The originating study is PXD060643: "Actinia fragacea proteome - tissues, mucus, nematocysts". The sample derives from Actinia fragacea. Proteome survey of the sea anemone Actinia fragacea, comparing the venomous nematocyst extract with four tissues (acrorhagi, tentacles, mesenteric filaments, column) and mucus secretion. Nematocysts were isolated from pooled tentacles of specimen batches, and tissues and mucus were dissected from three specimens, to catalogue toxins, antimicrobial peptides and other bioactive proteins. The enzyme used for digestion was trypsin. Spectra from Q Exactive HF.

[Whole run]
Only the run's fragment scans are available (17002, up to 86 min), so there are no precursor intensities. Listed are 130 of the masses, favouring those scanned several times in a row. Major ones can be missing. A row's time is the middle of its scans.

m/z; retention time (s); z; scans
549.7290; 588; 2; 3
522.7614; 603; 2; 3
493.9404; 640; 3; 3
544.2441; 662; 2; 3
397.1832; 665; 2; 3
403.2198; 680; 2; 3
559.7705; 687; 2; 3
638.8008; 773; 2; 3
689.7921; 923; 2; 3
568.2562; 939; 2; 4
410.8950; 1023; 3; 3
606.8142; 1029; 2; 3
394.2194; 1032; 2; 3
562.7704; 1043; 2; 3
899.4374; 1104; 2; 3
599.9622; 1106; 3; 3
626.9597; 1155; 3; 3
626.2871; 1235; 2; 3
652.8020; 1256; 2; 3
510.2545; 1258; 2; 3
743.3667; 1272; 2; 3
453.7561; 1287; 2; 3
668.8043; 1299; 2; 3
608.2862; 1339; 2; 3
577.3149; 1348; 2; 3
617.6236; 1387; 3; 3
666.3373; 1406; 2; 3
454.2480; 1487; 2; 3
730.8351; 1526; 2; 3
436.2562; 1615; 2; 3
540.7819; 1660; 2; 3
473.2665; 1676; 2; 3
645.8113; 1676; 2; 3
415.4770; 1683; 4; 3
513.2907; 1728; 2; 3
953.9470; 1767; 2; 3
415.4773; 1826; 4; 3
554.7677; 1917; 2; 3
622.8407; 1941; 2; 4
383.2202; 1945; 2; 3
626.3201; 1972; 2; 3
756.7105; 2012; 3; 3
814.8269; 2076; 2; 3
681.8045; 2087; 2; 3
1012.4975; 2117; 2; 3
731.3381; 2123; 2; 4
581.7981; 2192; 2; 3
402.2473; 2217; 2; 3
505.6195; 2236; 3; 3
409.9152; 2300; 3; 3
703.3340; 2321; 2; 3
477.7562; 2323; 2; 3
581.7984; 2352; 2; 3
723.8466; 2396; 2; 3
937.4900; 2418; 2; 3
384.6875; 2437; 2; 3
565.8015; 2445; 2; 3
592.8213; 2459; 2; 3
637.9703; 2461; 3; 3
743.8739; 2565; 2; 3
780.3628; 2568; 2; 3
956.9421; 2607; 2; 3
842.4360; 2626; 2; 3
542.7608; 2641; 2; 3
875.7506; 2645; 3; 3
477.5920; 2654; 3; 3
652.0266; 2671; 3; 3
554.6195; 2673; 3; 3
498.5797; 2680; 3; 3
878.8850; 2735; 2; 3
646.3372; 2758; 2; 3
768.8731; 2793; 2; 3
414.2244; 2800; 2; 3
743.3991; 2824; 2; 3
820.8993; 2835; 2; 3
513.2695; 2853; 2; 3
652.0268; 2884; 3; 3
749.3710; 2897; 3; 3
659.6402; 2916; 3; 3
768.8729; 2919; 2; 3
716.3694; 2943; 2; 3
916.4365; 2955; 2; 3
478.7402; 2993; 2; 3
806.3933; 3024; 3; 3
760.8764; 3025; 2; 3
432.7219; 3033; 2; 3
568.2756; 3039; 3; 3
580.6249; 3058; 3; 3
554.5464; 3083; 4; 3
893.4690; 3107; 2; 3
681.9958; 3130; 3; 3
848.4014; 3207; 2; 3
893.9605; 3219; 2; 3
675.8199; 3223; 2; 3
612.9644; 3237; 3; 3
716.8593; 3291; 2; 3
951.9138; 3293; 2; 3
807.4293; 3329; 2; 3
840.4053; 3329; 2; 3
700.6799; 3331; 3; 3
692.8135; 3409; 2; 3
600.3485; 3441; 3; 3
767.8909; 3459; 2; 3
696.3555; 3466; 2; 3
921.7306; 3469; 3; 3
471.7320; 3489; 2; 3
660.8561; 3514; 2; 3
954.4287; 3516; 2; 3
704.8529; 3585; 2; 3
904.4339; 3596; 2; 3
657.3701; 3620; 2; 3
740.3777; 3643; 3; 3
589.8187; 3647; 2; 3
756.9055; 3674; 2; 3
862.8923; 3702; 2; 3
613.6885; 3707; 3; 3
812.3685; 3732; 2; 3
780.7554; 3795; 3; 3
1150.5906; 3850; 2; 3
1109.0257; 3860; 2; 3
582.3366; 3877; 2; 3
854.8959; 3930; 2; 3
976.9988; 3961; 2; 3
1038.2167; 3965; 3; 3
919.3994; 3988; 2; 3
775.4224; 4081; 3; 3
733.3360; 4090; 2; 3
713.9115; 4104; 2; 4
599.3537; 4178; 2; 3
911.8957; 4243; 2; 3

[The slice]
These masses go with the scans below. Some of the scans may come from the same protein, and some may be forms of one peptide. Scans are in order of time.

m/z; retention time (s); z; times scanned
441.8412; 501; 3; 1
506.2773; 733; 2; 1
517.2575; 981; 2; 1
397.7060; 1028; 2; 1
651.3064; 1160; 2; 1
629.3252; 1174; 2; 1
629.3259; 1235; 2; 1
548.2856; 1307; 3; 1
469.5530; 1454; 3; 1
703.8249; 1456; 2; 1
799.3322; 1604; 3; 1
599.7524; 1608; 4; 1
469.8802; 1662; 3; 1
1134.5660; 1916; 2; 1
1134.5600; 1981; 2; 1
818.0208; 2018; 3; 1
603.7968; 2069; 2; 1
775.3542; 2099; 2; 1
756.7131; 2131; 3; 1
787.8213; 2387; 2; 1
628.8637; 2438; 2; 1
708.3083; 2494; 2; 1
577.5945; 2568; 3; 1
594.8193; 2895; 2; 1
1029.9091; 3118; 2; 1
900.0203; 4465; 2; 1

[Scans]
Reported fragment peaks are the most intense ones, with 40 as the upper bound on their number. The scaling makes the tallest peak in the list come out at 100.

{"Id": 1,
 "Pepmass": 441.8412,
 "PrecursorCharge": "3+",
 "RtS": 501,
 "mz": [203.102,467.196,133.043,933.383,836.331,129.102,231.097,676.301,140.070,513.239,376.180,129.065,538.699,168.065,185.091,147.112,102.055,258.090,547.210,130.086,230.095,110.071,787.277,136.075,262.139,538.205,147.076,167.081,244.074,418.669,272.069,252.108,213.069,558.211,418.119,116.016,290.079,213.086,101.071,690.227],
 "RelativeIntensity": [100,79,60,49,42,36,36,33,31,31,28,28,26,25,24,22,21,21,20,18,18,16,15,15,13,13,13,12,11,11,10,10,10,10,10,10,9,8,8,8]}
Suggested sequence: TEC[Carbamidomethyl]PC[Carbamidomethyl]YHNDK, 99%
From: Mucin-5AC-like (LOC116293413, A0A6P8HLS4, Actinia tenebrosa)
Peak identities:
* 147.112 = y1
* 262.139 = y2
* 376.180 = y3
* 513.239 = y4
* 676.301 = y5
* 836.331 = y6
* 418.669 = y6 2+
* 933.383 = y7
* 467.196 = y7 2+
* 547.210 = y8 2+
* 231.097 = b2
* 129.102 = y1-H2O
* 130.086 = y1-NH3
* 538.205 = y8-H2O 2+
* 538.699 = y8-NH3 2+
* 213.086 = b2-H2O
* 203.102 = a2
* 230.095 = internal C[Carbamidomethyl]P-CO
* 252.108 = internal HN
* 258.090 = internal C[Carbamidomethyl]P
* 272.069 = internal EC[Carbamidomethyl]-H2O
* 290.079 = internal EC[Carbamidomethyl]
* 418.119 = internal C[Carbamidomethyl]PC[Carbamidomethyl]
* 558.211 = internal PC[Carbamidomethyl]YH
* 787.277 = internal PC[Carbamidomethyl]YHND
* 102.055 = imm E
* 110.071 = imm H
* 133.043 = imm C(cam)
* 136.075 = imm Y

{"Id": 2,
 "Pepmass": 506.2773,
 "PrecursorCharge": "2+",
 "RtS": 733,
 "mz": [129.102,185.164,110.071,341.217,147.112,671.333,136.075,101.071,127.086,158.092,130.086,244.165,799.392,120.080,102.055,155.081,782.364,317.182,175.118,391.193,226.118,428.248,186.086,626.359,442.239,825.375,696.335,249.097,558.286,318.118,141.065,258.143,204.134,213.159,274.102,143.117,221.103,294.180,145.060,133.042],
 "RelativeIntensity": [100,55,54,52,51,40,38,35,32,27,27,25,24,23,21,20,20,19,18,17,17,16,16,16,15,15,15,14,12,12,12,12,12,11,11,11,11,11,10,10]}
Suggested sequence: IVQGGESPPK, 99%
From: Trichohyalin-like isoform X1 (LOC116299023, A0A6P8IDH8, Actinia tenebrosa)
Peak identities:
* 147.112 = y1
* 244.165 = y2
* 428.248 = y4
* 799.392 = y8
* 213.159 = b2
* 341.217 = b3
* 671.333 = b7
* 129.102 = y1-H2O
* 130.086 = y1-NH3
* 782.364 = y8-NH3
* 391.193 = y8-H2O 2+
* 185.164 = a2
* 274.102 = internal GES
* 101.071 = imm Q
* 102.055 = imm E

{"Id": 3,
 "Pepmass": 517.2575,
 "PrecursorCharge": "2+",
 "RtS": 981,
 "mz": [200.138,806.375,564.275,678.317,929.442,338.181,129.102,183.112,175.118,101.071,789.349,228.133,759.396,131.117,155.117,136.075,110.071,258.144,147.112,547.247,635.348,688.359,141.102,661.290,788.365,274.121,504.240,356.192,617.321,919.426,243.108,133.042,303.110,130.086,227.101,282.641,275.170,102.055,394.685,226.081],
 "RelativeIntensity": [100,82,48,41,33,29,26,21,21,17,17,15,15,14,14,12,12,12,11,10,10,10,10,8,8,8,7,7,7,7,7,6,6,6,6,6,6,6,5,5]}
Suggested sequence: NIQNPEYR, 99%
From: Trichohyalin-like isoform X1 (LOC116299023, A0A6P8IDH8, Actinia tenebrosa)
Peak identities:
* 175.118 = y1
* 338.181 = y2
* 564.275 = y4
* 282.641 = y4 2+
* 678.317 = y5
* 806.375 = y6
* 228.133 = b2
* 356.192 = b3
* 547.247 = y4-NH3
* 661.290 = y5-NH3
* 788.365 = y6-H2O
* 789.349 = y6-NH3
* 394.685 = y6-H2O 2+
* 200.138 = a2
* 227.101 = internal PE
* 243.108 = internal QN
* 101.071 = imm Q
* 102.055 = imm E
* 136.075 = imm Y

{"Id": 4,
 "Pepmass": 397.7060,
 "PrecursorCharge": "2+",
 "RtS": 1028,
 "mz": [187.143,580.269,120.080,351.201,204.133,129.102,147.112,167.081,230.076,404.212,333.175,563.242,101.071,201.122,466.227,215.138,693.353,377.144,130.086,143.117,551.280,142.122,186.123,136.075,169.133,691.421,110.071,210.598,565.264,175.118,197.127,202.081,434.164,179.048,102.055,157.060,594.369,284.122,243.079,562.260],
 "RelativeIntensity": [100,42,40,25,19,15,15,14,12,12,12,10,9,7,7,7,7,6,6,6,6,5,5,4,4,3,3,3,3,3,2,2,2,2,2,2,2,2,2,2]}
Suggested sequence: TINDFGK, 99%
From: Mucin-5AC-like (LOC116293413, A0A6P8HLS4, Actinia tenebrosa)
Peak identities:
* 147.112 = y1
* 204.133 = y2
* 351.201 = y3
* 466.227 = y4
* 580.269 = y5
* 693.353 = y6
* 215.138 = b2
* 129.102 = y1-H2O
* 130.086 = y1-NH3
* 186.123 = y2-H2O
* 562.260 = y5-H2O
* 563.242 = y5-NH3
* 197.127 = b2-H2O
* 187.143 = a2
* 202.081 = internal ND-CO
* 230.076 = internal ND
* 377.144 = internal NDF
* 434.164 = internal NDFG
* 120.080 = imm F

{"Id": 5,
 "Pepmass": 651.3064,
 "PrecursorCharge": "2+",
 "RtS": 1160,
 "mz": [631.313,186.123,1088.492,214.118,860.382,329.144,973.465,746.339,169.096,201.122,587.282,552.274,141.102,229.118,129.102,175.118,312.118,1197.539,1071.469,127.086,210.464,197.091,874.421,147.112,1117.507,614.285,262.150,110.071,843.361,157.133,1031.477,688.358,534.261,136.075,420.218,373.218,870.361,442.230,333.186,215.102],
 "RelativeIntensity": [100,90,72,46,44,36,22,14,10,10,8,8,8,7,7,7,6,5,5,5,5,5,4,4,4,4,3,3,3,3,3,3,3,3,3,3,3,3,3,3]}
Suggested sequence: NVDINDPNSASR, 99%
From: Myelin transcription factor 1-like protein (LOC116295369, A0A6P8HUE4, Actinia tenebrosa)
Peak identities:
* 175.118 = y1
* 262.150 = y2
* 333.186 = y3
* 420.218 = y4
* 534.261 = y5
* 631.313 = y6
* 746.339 = y7
* 860.382 = y8
* 973.465 = y9
* 1088.492 = y10
* 214.118 = b2
* 329.144 = b3
* 442.230 = b4
* 614.285 = y6-NH3
* 843.361 = y8-NH3
* 1071.469 = y10-NH3
* 197.091 = b2-NH3
* 312.118 = b3-NH3
* 186.123 = a2
* 201.122 = internal DI-CO
* 215.102 = internal VD
* 229.118 = internal DI

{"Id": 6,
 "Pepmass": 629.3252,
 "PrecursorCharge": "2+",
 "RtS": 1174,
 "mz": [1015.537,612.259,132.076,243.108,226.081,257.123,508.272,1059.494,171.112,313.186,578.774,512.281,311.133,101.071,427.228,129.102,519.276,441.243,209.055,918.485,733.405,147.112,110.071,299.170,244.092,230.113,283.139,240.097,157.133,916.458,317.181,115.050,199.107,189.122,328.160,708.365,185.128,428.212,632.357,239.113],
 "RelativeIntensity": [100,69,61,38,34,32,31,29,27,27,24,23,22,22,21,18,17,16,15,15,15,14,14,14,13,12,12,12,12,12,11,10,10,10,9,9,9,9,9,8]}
Suggested sequence: NQPGQTISAVDK, 99%
From: Na(+)/H(+) exchange regulatory cofactor NHE-RF1-like (LOC116300885, A0A6P8IG82, Actinia tenebrosa)
Peak identities:
* 147.112 = y1
* 519.276 = y5
* 632.357 = y6
* 733.405 = y7
* 918.485 = y9
* 1015.537 = y10
* 508.272 = y10 2+
* 243.108 = b2
* 129.102 = y1-H2O
* 226.081 = b2-NH3
* 283.139 = internal QPG
* 101.071 = imm Q

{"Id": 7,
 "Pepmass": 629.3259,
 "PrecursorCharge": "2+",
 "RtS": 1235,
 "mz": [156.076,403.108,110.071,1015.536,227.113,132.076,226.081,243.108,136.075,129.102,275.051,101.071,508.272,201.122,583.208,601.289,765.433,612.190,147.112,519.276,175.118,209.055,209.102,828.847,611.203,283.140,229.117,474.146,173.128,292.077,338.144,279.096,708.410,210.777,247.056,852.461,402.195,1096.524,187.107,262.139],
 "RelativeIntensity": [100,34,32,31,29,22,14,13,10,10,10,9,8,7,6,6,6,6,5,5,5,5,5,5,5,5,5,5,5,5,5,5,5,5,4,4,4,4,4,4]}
Same precursor as scan 6. The peaks in common include that scan's b2, y1, y5, y10 and y10 2+.
Suggested sequence: NQPGQTISAVDK, 90%
From: Na(+)/H(+) exchange regulatory cofactor NHE-RF1-like (LOC116300885, A0A6P8IG82, Actinia tenebrosa)
Peak identities:
* 147.112 = y1
* 262.139 = y2
* 519.276 = y5
* 1015.536 = y10
* 508.272 = y10 2+
* 243.108 = b2
* 129.102 = y1-H2O
* 226.081 = b2-NH3
* 101.071 = imm Q

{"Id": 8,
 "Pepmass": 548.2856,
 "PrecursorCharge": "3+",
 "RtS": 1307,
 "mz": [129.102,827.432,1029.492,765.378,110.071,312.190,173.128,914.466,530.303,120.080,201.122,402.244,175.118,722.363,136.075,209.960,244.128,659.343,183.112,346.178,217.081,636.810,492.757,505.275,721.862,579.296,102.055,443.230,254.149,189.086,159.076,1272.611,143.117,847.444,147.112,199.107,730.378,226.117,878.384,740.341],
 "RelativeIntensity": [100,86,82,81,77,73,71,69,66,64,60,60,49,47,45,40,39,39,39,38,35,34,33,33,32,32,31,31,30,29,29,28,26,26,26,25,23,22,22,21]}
Suggested sequence: ISAVDKDSPAEQGGLR, 99%
From: Na(+)/H(+) exchange regulatory cofactor NHE-RF1-like (LOC116300885, A0A6P8IG82, Actinia tenebrosa)
Peak identities:
* 175.118 = y1
* 402.244 = y4
* 530.303 = y5
* 659.343 = y6
* 730.378 = y7
* 827.432 = y8
* 914.466 = y9
* 1029.492 = y10
* 579.296 = y11 2+
* 1272.611 = y12
* 636.810 = y12 2+
* 721.862 = y14 2+
* 765.378 = y15 2+
* 201.122 = b2
* 183.112 = b2-H2O
* 254.149 = b3-H2O
* 173.128 = a2
* 159.076 = internal SA
* 244.128 = internal DK
* 102.055 = imm E
* 722.363 = y14 2+ iso1

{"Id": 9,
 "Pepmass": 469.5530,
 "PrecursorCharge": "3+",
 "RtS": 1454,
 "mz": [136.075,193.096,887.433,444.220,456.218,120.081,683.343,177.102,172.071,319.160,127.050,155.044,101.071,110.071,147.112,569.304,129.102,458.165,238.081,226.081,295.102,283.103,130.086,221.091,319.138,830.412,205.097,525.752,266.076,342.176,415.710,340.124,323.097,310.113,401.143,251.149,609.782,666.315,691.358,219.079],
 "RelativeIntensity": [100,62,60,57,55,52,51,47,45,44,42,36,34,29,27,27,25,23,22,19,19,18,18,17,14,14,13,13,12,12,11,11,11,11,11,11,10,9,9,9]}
Suggested sequence: GNQGYGFNLHGDK, 99%
From: Na(+)/H(+) exchange regulatory cofactor NHE-RF1-like (LOC116300885, A0A6P8IG82, Actinia tenebrosa)
Peak identities:
* 147.112 = y1
* 319.160 = y3
* 456.218 = y4
* 569.304 = y5
* 683.343 = y6
* 342.176 = y6 2+
* 830.412 = y7
* 415.710 = y7 2+
* 887.433 = y8
* 444.220 = y8 2+
* 525.752 = y9 2+
* 172.071 = b2
* 129.102 = y1-H2O
* 130.086 = y1-NH3
* 666.315 = y6-NH3
* 609.782 = y11-NH3 2+
* 155.044 = b2-NH3
* 283.103 = b3-NH3
* 340.124 = b4-NH3
* 177.102 = internal GF-CO
* 193.096 = internal GY-CO
* 205.097 = internal GF
* 221.091 = internal GY
* 251.149 = internal LH
* 310.113 = internal HGD
* 319.138 = internal GFN
* 101.071 = imm Q
* 110.071 = imm H
* 120.081 = imm F
* 136.075 = imm Y

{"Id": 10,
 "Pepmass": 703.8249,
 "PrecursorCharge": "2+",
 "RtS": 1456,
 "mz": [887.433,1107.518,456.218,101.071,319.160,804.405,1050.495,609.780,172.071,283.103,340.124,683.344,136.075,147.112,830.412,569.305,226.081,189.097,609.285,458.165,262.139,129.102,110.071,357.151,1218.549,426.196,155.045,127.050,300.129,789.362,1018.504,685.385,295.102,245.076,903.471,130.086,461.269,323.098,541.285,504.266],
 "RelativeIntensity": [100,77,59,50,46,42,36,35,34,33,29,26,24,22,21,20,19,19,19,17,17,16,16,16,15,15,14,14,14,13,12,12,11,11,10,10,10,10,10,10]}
Same neutral mass as scan 9, in a different charge state and at about the same time. Shared peaks include scan 9's b2, y1, y3, y4, y5, y6, y7 and y8.
Suggested sequence: GNQGYGFNLHGDK, 99%
From: Na(+)/H(+) exchange regulatory cofactor NHE-RF1-like (LOC116300885, A0A6P8IG82, Actinia tenebrosa)
Peak identities:
* 147.112 = y1
* 262.139 = y2
* 319.160 = y3
* 456.218 = y4
* 569.305 = y5
* 683.344 = y6
* 830.412 = y7
* 887.433 = y8
* 1050.495 = y9
* 1107.518 = y10
* 172.071 = b2
* 300.129 = b3
* 357.151 = b4
* 129.102 = y1-H2O
* 130.086 = y1-NH3
* 1218.549 = y11-NH3
* 609.285 = y11-H2O 2+
* 609.780 = y11-NH3 2+
* 155.045 = b2-NH3
* 283.103 = b3-NH3
* 340.124 = b4-NH3
* 101.071 = imm Q
* 110.071 = imm H
* 136.075 = imm Y

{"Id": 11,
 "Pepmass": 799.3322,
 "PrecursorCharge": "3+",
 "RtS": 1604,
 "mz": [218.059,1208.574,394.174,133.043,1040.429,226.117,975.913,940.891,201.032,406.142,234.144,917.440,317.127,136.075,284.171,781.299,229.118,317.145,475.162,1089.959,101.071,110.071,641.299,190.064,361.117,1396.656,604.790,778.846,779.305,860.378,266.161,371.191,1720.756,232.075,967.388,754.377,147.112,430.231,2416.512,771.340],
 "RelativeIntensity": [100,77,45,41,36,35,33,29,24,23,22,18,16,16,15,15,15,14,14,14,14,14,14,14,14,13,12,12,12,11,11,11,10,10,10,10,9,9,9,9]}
Suggested sequence: GC[Carbamidomethyl]VEAC[Carbamidomethyl]YC[Carbamidomethyl]STPGHYLNNEHK, 99%
From: Mucin-5AC-like (LOC116293413, A0A6P8HLS4, Actinia tenebrosa)
Peak identities:
* 147.112 = y1
* 284.171 = y2
* 641.299 = y5
* 754.377 = y6
* 917.440 = y7
* 1208.574 = y10
* 604.790 = y10 2+
* 1396.656 = y12
* 778.846 = y13 2+
* 860.378 = y14 2+
* 975.913 = y16 2+
* 1040.429 = y17 2+
* 1089.959 = y18 2+
* 218.059 = b2
* 317.127 = b3
* 266.161 = y2-H2O
* 967.388 = y16-NH3 2+
* 190.064 = a2
* 229.118 = internal VE
* 232.075 = internal AC[Carbamidomethyl]
* 361.117 = internal EAC[Carbamidomethyl]
* 110.071 = imm H
* 133.043 = imm C(cam)
* 136.075 = imm Y

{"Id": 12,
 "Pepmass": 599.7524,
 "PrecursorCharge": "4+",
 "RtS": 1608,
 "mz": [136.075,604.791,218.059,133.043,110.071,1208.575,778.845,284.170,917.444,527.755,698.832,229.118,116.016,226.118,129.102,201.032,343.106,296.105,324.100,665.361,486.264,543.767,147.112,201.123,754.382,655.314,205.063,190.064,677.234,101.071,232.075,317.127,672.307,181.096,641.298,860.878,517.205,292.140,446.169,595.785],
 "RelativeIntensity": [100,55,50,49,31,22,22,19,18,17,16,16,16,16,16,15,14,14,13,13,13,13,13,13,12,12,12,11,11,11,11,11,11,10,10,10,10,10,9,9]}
Same neutral mass as scan 11, in a different charge state and at about the same time. Shared peaks include that scan's y1, y2, y5, y6, y7, y10, y10 2+ and y13 2+.
Suggested sequence: GC[Carbamidomethyl]VEAC[Carbamidomethyl]YC[Carbamidomethyl]STPGHYLNNEHK, 99%
From: Mucin-5AC-like (LOC116293413, A0A6P8HLS4, Actinia tenebrosa)
Peak identities:
* 147.112 = y1
* 284.170 = y2
* 641.298 = y5
* 754.382 = y6
* 917.444 = y7
* 527.755 = y8 2+
* 1208.575 = y10
* 604.791 = y10 2+
* 655.314 = y11 2+
* 698.832 = y12 2+
* 778.845 = y13 2+
* 218.059 = b2
* 317.127 = b3
* 446.169 = b4
* 517.205 = b5
* 677.234 = b6
* 129.102 = y1-H2O
* 595.785 = y10-H2O 2+
* 190.064 = a2
* 201.123 = internal VE-CO
* 229.118 = internal VE
* 232.075 = internal AC[Carbamidomethyl]
* 292.140 = internal PGH
* 296.105 = internal C[Carbamidomethyl]Y-CO
* 324.100 = internal C[Carbamidomethyl]Y
* 110.071 = imm H
* 133.043 = imm C(cam)
* 136.075 = imm Y

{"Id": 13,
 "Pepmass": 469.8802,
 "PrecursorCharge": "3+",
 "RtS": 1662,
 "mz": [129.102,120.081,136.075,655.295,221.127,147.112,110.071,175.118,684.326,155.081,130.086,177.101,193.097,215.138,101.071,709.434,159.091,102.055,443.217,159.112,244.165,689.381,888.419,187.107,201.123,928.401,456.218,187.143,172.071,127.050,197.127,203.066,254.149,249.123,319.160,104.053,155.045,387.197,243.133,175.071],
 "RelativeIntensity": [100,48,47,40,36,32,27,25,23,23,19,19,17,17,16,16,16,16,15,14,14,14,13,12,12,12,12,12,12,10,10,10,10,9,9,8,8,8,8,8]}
Relative to scan 9, the neutral mass is about 0.98 Da heavier. The peaks in common include scan 9's b2, y1, y3 and y4. Moved by the same mass: that scan's y6 to 684.326, y8 to 888.419.
Suggested sequence: GNQGYGFN[Deamidated]LHGDK, 95%
From: Na(+)/H(+) exchange regulatory cofactor NHE-RF1-like (LOC116300885, A0A6P8IG82, Actinia tenebrosa)
Peak identities:
* 147.112 = y1
* 319.160 = y3
* 456.218 = y4
* 684.326 = y6
* 888.419 = y8
* 172.071 = b2
* 129.102 = y1-H2O
* 130.086 = y1-NH3
* 155.045 = b2-NH3
* 101.071 = imm Q
* 110.071 = imm H
* 120.081 = imm F
* 136.075 = imm Y

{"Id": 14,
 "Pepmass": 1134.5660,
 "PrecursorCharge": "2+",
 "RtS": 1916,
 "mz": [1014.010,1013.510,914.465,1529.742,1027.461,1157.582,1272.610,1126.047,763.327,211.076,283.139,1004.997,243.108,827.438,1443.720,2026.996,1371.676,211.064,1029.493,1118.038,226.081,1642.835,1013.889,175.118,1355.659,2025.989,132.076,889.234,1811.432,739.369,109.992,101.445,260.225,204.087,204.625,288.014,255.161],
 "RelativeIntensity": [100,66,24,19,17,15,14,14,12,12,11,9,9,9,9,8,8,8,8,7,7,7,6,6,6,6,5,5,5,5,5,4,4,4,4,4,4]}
Compared with scan 8, the neutral mass is about 625.28 Da heavier. The peaks in common include that scan's y1, y8, y9, y10 and y12.
Suggested sequence: NQPGQTISAVDKDSPAEQGGLR, 90%
From: Na(+)/H(+) exchange regulatory cofactor NHE-RF1-like (LOC116300885, A0A6P8IG82, Actinia tenebrosa)
Peak identities:
* 175.118 = y1
* 827.438 = y8
* 914.465 = y9
* 1029.493 = y10
* 1157.582 = y11
* 1272.610 = y12
* 1371.676 = y13
* 1529.742 = y15
* 1642.835 = y16
* 2025.989 = y20
* 1013.510 = y20 2+
* 243.108 = b2
* 739.369 = b7
* 1004.997 = y20-NH3 2+
* 226.081 = b2-NH3
* 1126.047 = precursor-NH3 2+
* 283.139 = internal QPG
* 1014.010 = y20 2+ iso1
* 2026.996 = y20 iso1

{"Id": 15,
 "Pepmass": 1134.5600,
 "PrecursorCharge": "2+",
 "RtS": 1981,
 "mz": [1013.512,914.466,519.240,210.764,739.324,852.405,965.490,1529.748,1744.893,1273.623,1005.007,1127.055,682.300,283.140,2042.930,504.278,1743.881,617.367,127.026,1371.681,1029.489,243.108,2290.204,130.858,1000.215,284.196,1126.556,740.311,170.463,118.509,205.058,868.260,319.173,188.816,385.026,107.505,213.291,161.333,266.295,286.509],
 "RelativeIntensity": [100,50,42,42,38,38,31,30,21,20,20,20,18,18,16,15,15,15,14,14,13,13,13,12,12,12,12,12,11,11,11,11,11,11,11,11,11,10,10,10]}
The same precursor as scan 14. The peaks in common include scan 14's b2, y9, y10, y13, y15 and y20 2+.
Suggested sequence: NQPGQTISAVDKDSPAEQGGLR, 90%
From: Na(+)/H(+) exchange regulatory cofactor NHE-RF1-like (LOC116300885, A0A6P8IG82, Actinia tenebrosa)
Peak identities:
* 914.466 = y9
* 1029.489 = y10
* 1371.681 = y13
* 1529.748 = y15
* 1743.881 = y17
* 1013.512 = y20 2+
* 243.108 = b2
* 283.140 = internal QPG
* 1744.893 = y17 iso1

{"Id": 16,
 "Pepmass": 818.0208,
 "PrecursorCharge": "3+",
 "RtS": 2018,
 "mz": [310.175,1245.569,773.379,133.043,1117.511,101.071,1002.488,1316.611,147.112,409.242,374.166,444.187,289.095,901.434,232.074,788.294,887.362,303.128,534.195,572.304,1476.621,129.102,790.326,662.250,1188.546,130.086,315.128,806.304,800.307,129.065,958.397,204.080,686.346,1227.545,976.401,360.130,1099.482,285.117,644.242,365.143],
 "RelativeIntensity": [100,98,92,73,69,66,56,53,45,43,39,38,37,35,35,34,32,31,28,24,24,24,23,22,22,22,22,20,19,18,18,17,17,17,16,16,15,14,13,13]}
Suggested sequence: SSQAC[Carbamidomethyl]GAGSVAC[Carbamidomethyl]AGADTQSNYVYK, 99%
From: Uncharacterized protein LOC116288607 (LOC116288607, A0A6P8HF99, Actinia tenebrosa)
Peak identities:
* 147.112 = y1
* 310.175 = y2
* 409.242 = y3
* 572.304 = y4
* 686.346 = y5
* 773.379 = y6
* 901.434 = y7
* 1002.488 = y8
* 1117.511 = y9
* 1188.546 = y10
* 1245.569 = y11
* 1316.611 = y12
* 1476.621 = y13
* 303.128 = b3
* 374.166 = b4
* 534.195 = b5
* 662.250 = b7
* 806.304 = b9
* 976.401 = b11
* 129.102 = y1-H2O
* 130.086 = y1-NH3
* 285.117 = b3-H2O
* 644.242 = b7-H2O
* 788.294 = b9-H2O
* 887.362 = b10-H2O
* 958.397 = b11-H2O
* 129.065 = internal GA
* 204.080 = internal AC[Carbamidomethyl]-CO
* 232.074 = internal AC[Carbamidomethyl]
* 289.095 = internal AC[Carbamidomethyl]G
* 315.128 = internal AGAD
* 360.130 = internal QAC[Carbamidomethyl]
* 365.143 = internal SNY
* 101.071 = imm Q
* 133.043 = imm C(cam)

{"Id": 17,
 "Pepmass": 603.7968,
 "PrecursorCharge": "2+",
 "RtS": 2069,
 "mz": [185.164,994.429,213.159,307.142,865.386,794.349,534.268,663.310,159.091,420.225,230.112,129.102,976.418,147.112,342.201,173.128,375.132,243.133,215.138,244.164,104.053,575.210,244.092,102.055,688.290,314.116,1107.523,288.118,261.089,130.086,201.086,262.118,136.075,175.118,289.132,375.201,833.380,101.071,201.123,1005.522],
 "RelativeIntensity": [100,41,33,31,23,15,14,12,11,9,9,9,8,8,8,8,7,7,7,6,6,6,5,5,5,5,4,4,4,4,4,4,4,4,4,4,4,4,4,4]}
Suggested sequence: none found

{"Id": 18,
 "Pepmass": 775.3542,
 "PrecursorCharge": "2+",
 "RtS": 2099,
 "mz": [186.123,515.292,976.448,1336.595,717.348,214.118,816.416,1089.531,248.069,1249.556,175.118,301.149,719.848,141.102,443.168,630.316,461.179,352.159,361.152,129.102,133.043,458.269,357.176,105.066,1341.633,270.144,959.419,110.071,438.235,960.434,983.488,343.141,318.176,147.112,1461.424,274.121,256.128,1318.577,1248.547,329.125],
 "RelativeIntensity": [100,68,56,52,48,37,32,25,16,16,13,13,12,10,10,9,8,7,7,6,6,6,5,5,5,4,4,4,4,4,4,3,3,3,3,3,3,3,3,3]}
Suggested sequence: not identified

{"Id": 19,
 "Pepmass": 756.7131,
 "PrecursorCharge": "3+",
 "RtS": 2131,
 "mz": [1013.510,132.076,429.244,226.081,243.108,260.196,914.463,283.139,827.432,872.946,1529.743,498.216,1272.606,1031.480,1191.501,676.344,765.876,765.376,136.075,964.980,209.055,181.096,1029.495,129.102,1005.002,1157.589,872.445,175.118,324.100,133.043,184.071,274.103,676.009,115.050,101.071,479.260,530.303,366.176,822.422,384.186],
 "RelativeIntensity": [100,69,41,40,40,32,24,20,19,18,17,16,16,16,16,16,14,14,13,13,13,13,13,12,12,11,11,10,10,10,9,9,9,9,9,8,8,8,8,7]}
Same neutral mass as scan 14, in a different charge state, but 4 min later. The peaks in common include that scan's y1, y8, y9, y10, y11, y12, y15 and y20 2+.
Suggested sequence: NQPGQTISAVDKDSPAEQGGLR, 99%
From: Na(+)/H(+) exchange regulatory cofactor NHE-RF1-like (LOC116300885, A0A6P8IG82, Actinia tenebrosa)
Peak identities:
* 175.118 = y1
* 530.303 = y5
* 827.432 = y8
* 914.463 = y9
* 1029.495 = y10
* 1157.589 = y11
* 1272.606 = y12
* 1529.743 = y15
* 765.376 = y15 2+
* 872.445 = y17 2+
* 964.980 = y19 2+
* 1013.510 = y20 2+
* 676.009 = y20 3+
* 243.108 = b2
* 1005.002 = y20-NH3 2+
* 226.081 = b2-NH3
* 115.050 = internal GG
* 283.139 = internal QPG
* 384.186 = internal PGQT
* 101.071 = imm Q
* 676.344 = y20 3+ iso1
* 765.876 = y15 2+ iso1
* 872.946 = y17 2+ iso1

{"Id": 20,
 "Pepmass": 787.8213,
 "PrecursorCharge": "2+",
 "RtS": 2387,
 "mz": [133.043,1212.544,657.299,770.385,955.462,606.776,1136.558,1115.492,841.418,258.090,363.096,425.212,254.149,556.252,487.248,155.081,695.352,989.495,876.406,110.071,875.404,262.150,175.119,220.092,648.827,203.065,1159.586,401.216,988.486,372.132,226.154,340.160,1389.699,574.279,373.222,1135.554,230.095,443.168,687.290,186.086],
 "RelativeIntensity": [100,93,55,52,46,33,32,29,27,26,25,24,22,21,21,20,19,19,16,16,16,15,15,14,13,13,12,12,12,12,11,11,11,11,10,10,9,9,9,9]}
Suggested sequence: none found

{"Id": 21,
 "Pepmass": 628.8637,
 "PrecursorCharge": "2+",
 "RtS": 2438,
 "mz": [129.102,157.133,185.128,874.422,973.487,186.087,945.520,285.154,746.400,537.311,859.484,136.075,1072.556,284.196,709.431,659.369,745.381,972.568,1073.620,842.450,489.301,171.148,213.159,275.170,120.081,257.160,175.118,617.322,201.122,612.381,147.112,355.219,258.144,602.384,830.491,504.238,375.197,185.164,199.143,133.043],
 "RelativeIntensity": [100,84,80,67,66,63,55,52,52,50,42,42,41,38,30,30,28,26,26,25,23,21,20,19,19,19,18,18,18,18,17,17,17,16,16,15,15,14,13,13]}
Suggested sequence: ANVLISPSLSGAK, 99%
From: Trichohyalin-like isoform X1 (LOC116299023, A0A6P8IDH8, Actinia tenebrosa)
Peak identities:
* 147.112 = y1
* 275.170 = y3
* 659.369 = y7
* 746.400 = y8
* 859.484 = y9
* 972.568 = y10
* 186.087 = b2
* 285.154 = b3
* 129.102 = y1-H2O
* 201.122 = y2-NH3
* 258.144 = y3-NH3
* 842.450 = y9-NH3
* 257.160 = a3

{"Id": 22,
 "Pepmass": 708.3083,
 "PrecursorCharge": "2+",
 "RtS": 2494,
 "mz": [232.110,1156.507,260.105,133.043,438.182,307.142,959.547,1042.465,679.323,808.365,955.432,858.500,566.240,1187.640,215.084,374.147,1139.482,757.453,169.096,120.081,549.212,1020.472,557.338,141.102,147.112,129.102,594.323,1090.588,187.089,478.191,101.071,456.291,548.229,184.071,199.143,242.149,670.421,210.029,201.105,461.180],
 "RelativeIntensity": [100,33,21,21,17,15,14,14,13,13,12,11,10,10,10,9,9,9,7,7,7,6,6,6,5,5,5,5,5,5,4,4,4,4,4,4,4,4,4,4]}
Suggested sequence: C[Carbamidomethyl]VNSFELQMC[Carbamidomethyl]K, 99%
From: Mucin-5AC-like (LOC116293413, A0A6P8HLS4, Actinia tenebrosa)
Peak identities:
* 147.112 = y1
* 307.142 = y2
* 438.182 = y3
* 566.240 = y4
* 679.323 = y5
* 808.365 = y6
* 955.432 = y7
* 1042.465 = y8
* 1156.507 = y9
* 260.105 = b2
* 374.147 = b3
* 461.180 = b4
* 129.102 = y1-H2O
* 548.229 = y4-H2O
* 549.212 = y4-NH3
* 1139.482 = y9-NH3
* 133.043 = a1
* 232.110 = a2
* 242.149 = internal LQ
* 478.191 = internal NSFE
* 101.071 = imm Q
* 120.081 = imm F

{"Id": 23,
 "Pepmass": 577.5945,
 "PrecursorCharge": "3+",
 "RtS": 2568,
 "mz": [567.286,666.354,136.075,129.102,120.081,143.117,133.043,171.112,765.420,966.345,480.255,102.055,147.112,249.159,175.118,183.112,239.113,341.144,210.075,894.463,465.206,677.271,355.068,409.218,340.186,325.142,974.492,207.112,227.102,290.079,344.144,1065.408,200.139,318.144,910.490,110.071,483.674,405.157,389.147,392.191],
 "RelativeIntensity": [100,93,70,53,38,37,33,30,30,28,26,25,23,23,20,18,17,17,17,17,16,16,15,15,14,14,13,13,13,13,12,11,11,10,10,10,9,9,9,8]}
Suggested sequence: C[Carbamidomethyl]KDC[Carbamidomethyl]LC[Carbamidomethyl]EVVSAYAR, 98%
From: Mucin-5AC-like (LOC116293413, A0A6P8HLS4, Actinia tenebrosa)
Peak identities:
* 175.118 = y1
* 409.218 = y3
* 480.255 = y4
* 567.286 = y5
* 666.354 = y6
* 765.420 = y7
* 894.463 = y8
* 677.271 = b5
* 966.345 = b7
* 483.674 = b7 2+
* 1065.408 = b8
* 392.191 = y3-NH3
* 133.043 = a1
* 290.079 = internal C[Carbamidomethyl]E
* 389.147 = internal DC[Carbamidomethyl]L
* 102.055 = imm E
* 136.075 = imm Y

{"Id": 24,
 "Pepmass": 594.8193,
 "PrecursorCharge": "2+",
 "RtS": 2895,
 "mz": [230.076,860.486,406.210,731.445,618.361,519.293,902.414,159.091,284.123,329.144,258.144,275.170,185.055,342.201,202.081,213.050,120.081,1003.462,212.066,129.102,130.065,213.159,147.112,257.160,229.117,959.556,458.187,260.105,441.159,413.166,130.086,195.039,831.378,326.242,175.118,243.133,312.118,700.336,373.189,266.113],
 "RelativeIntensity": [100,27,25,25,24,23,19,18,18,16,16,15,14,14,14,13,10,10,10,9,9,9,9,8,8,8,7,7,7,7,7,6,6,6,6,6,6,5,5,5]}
Suggested sequence: DNVEIVLMQK, 99%
From: Mucin-5AC-like (LOC116293413, A0A6P8HLS4, Actinia tenebrosa)
Peak identities:
* 147.112 = y1
* 275.170 = y2
* 406.210 = y3
* 519.293 = y4
* 618.361 = y5
* 731.445 = y6
* 860.486 = y7
* 959.556 = y8
* 230.076 = b2
* 329.144 = b3
* 458.187 = b4
* 129.102 = y1-H2O
* 130.086 = y1-NH3
* 257.160 = y2-H2O
* 258.144 = y2-NH3
* 212.066 = b2-H2O
* 213.050 = b2-NH3
* 312.118 = b3-NH3
* 441.159 = b4-NH3
* 202.081 = a2
* 213.159 = internal IV
* 229.117 = internal VE
* 243.133 = internal EI
* 260.105 = internal MQ
* 326.242 = internal IVL
* 342.201 = internal VEI
* 373.189 = internal LMQ

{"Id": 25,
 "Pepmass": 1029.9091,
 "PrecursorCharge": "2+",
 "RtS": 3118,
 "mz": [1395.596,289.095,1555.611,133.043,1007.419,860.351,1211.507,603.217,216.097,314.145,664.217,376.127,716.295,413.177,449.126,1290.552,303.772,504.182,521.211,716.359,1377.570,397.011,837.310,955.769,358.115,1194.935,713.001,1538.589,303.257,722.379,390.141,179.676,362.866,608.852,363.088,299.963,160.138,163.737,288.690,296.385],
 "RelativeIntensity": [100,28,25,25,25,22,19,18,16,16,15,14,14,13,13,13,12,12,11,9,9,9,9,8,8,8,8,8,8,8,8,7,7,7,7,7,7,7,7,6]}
Suggested sequence: NTC[Carbamidomethyl]QC[Carbamidomethyl]PSGFFGSLC[Carbamidomethyl]EHAS, 99%
From: Mucin-5AC-like (LOC116293413, A0A6P8HLS4, Actinia tenebrosa)
Peak identities:
* 314.145 = y3
* 603.217 = y5
* 716.295 = y6
* 860.351 = y8
* 1007.419 = y9
* 1211.507 = y11
* 1395.596 = y13
* 1555.611 = y14
* 216.097 = b2
* 376.127 = b3
* 504.182 = b4
* 664.217 = b5
* 1377.570 = y13-H2O
* 358.115 = b3-H2O
* 289.095 = internal C[Carbamidomethyl]Q
* 390.141 = internal TC[Carbamidomethyl]Q
* 449.126 = internal C[Carbamidomethyl]QC[Carbamidomethyl]
* 133.043 = imm C(cam)

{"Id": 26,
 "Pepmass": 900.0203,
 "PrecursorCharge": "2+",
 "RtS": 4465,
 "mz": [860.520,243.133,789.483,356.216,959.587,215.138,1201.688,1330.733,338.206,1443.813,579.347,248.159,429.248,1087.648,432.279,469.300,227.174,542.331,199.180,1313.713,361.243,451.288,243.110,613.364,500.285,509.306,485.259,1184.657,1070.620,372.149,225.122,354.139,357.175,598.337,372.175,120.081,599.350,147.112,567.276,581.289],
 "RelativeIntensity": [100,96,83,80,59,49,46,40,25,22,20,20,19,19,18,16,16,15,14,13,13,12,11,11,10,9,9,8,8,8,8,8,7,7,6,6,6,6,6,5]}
Suggested sequence: EILLENQVAPIFAITK, 99%
From: Integrin beta (LOC116296725, A0A6P8I7I9, Actinia tenebrosa)
Peak identities:
* 147.112 = y1
* 248.159 = y2
* 361.243 = y3
* 432.279 = y4
* 579.347 = y5
* 789.483 = y7
* 860.520 = y8
* 959.587 = y9
* 1087.648 = y10
* 1201.688 = y11
* 1330.733 = y12
* 1443.813 = y13
* 243.133 = b2
* 356.216 = b3
* 469.300 = b4
* 598.337 = b5
* 1070.620 = y10-NH3
* 1184.657 = y11-NH3
* 1313.713 = y12-NH3
* 225.122 = b2-H2O
* 338.206 = b3-H2O
* 451.288 = b4-H2O
* 215.138 = a2
* 199.180 = internal IL-CO
* 227.174 = internal IL
* 354.139 = internal ENQ-H2O
* 357.175 = internal LEN
* 372.149 = internal ENQ
* 429.248 = internal APIF
* 542.331 = internal PIFAI
* 120.081 = imm F

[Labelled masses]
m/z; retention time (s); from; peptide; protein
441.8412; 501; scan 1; TEC[Carbamidomethyl]PC[Carbamidomethyl]YHNDK; Mucin-5AC-like (A0A6P8HLS4)
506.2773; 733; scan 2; IVQGGESPPK; Trichohyalin-like isoform X1 (A0A6P8IDH8)
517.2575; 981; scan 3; NIQNPEYR; Trichohyalin-like isoform X1 (A0A6P8IDH8)
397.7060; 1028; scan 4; TINDFGK; Mucin-5AC-like (A0A6P8HLS4)
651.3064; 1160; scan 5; NVDINDPNSASR; Myelin transcription factor 1-like protein (A0A6P8HUE4)
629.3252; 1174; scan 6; NQPGQTISAVDK; Na(+)/H(+) exchange regulatory cofactor NHE-RF1-like (A0A6P8IG82)
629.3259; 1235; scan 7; NQPGQTISAVDK; Na(+)/H(+) exchange regulatory cofactor NHE-RF1-like (A0A6P8IG82)
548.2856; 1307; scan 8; ISAVDKDSPAEQGGLR; Na(+)/H(+) exchange regulatory cofactor NHE-RF1-like (A0A6P8IG82)
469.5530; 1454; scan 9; GNQGYGFNLHGDK; Na(+)/H(+) exchange regulatory cofactor NHE-RF1-like (A0A6P8IG82)
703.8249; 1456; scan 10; GNQGYGFNLHGDK; Na(+)/H(+) exchange regulatory cofactor NHE-RF1-like (A0A6P8IG82)
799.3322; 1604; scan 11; GC[Carbamidomethyl]VEAC[Carbamidomethyl]YC[Carbamidomethyl]STPGHYLNNEHK; Mucin-5AC-like (A0A6P8HLS4)
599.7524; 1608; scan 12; GC[Carbamidomethyl]VEAC[Carbamidomethyl]YC[Carbamidomethyl]STPGHYLNNEHK; Mucin-5AC-like (A0A6P8HLS4)
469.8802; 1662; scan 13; GNQGYGFN[Deamidated]LHGDK; Na(+)/H(+) exchange regulatory cofactor NHE-RF1-like (A0A6P8IG82)
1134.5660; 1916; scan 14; NQPGQTISAVDKDSPAEQGGLR; Na(+)/H(+) exchange regulatory cofactor NHE-RF1-like (A0A6P8IG82)
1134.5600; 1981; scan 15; NQPGQTISAVDKDSPAEQGGLR; Na(+)/H(+) exchange regulatory cofactor NHE-RF1-like (A0A6P8IG82)
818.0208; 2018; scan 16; SSQAC[Carbamidomethyl]GAGSVAC[Carbamidomethyl]AGADTQSNYVYK; Uncharacterized protein LOC116288607 (A0A6P8HF99)
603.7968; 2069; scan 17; unknown; -
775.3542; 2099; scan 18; unknown; -
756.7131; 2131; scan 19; NQPGQTISAVDKDSPAEQGGLR; Na(+)/H(+) exchange regulatory cofactor NHE-RF1-like (A0A6P8IG82)
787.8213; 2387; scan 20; unknown; -
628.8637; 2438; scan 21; ANVLISPSLSGAK; Trichohyalin-like isoform X1 (A0A6P8IDH8)
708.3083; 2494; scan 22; C[Carbamidomethyl]VNSFELQMC[Carbamidomethyl]K; Mucin-5AC-like (A0A6P8HLS4)
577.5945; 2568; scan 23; C[Carbamidomethyl]KDC[Carbamidomethyl]LC[Carbamidomethyl]EVVSAYAR; Mucin-5AC-like (A0A6P8HLS4)
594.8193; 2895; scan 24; DNVEIVLMQK; Mucin-5AC-like (A0A6P8HLS4)
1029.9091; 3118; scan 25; NTC[Carbamidomethyl]QC[Carbamidomethyl]PSGFFGSLC[Carbamidomethyl]EHAS; Mucin-5AC-like (A0A6P8HLS4)
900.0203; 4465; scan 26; EILLENQVAPIFAITK; Integrin beta (A0A6P8I7I9)

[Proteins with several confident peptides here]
- Scans 1, 4, 11, 12, 22, 23, 24 and 25: 7 peptides of Mucin-5AC-like (LOC116293413, A0A6P8HLS4, Actinia tenebrosa). These scans cover residues 302-319, 710-716, 1160-1173, 1236-1255, 1260-1269, 1434-1444 and 1453-1462 of its 1848 residues.
- Scans 2, 3 and 21: 3 peptides of Trichohyalin-like isoform X1 (LOC116299023, A0A6P8IDH8, Actinia tenebrosa). These scans cover residues 272-281, 1356-1368 and 1434-1441 of its 2208 residues.
- Scans 6, 7, 8, 9, 10, 13, 14, 15 and 19: 4 peptides of Na(+)/H(+) exchange regulatory cofactor NHE-RF1-like (LOC116300885, A0A6P8IG82, Actinia tenebrosa). These scans cover residues 18-52 of its 272 residues.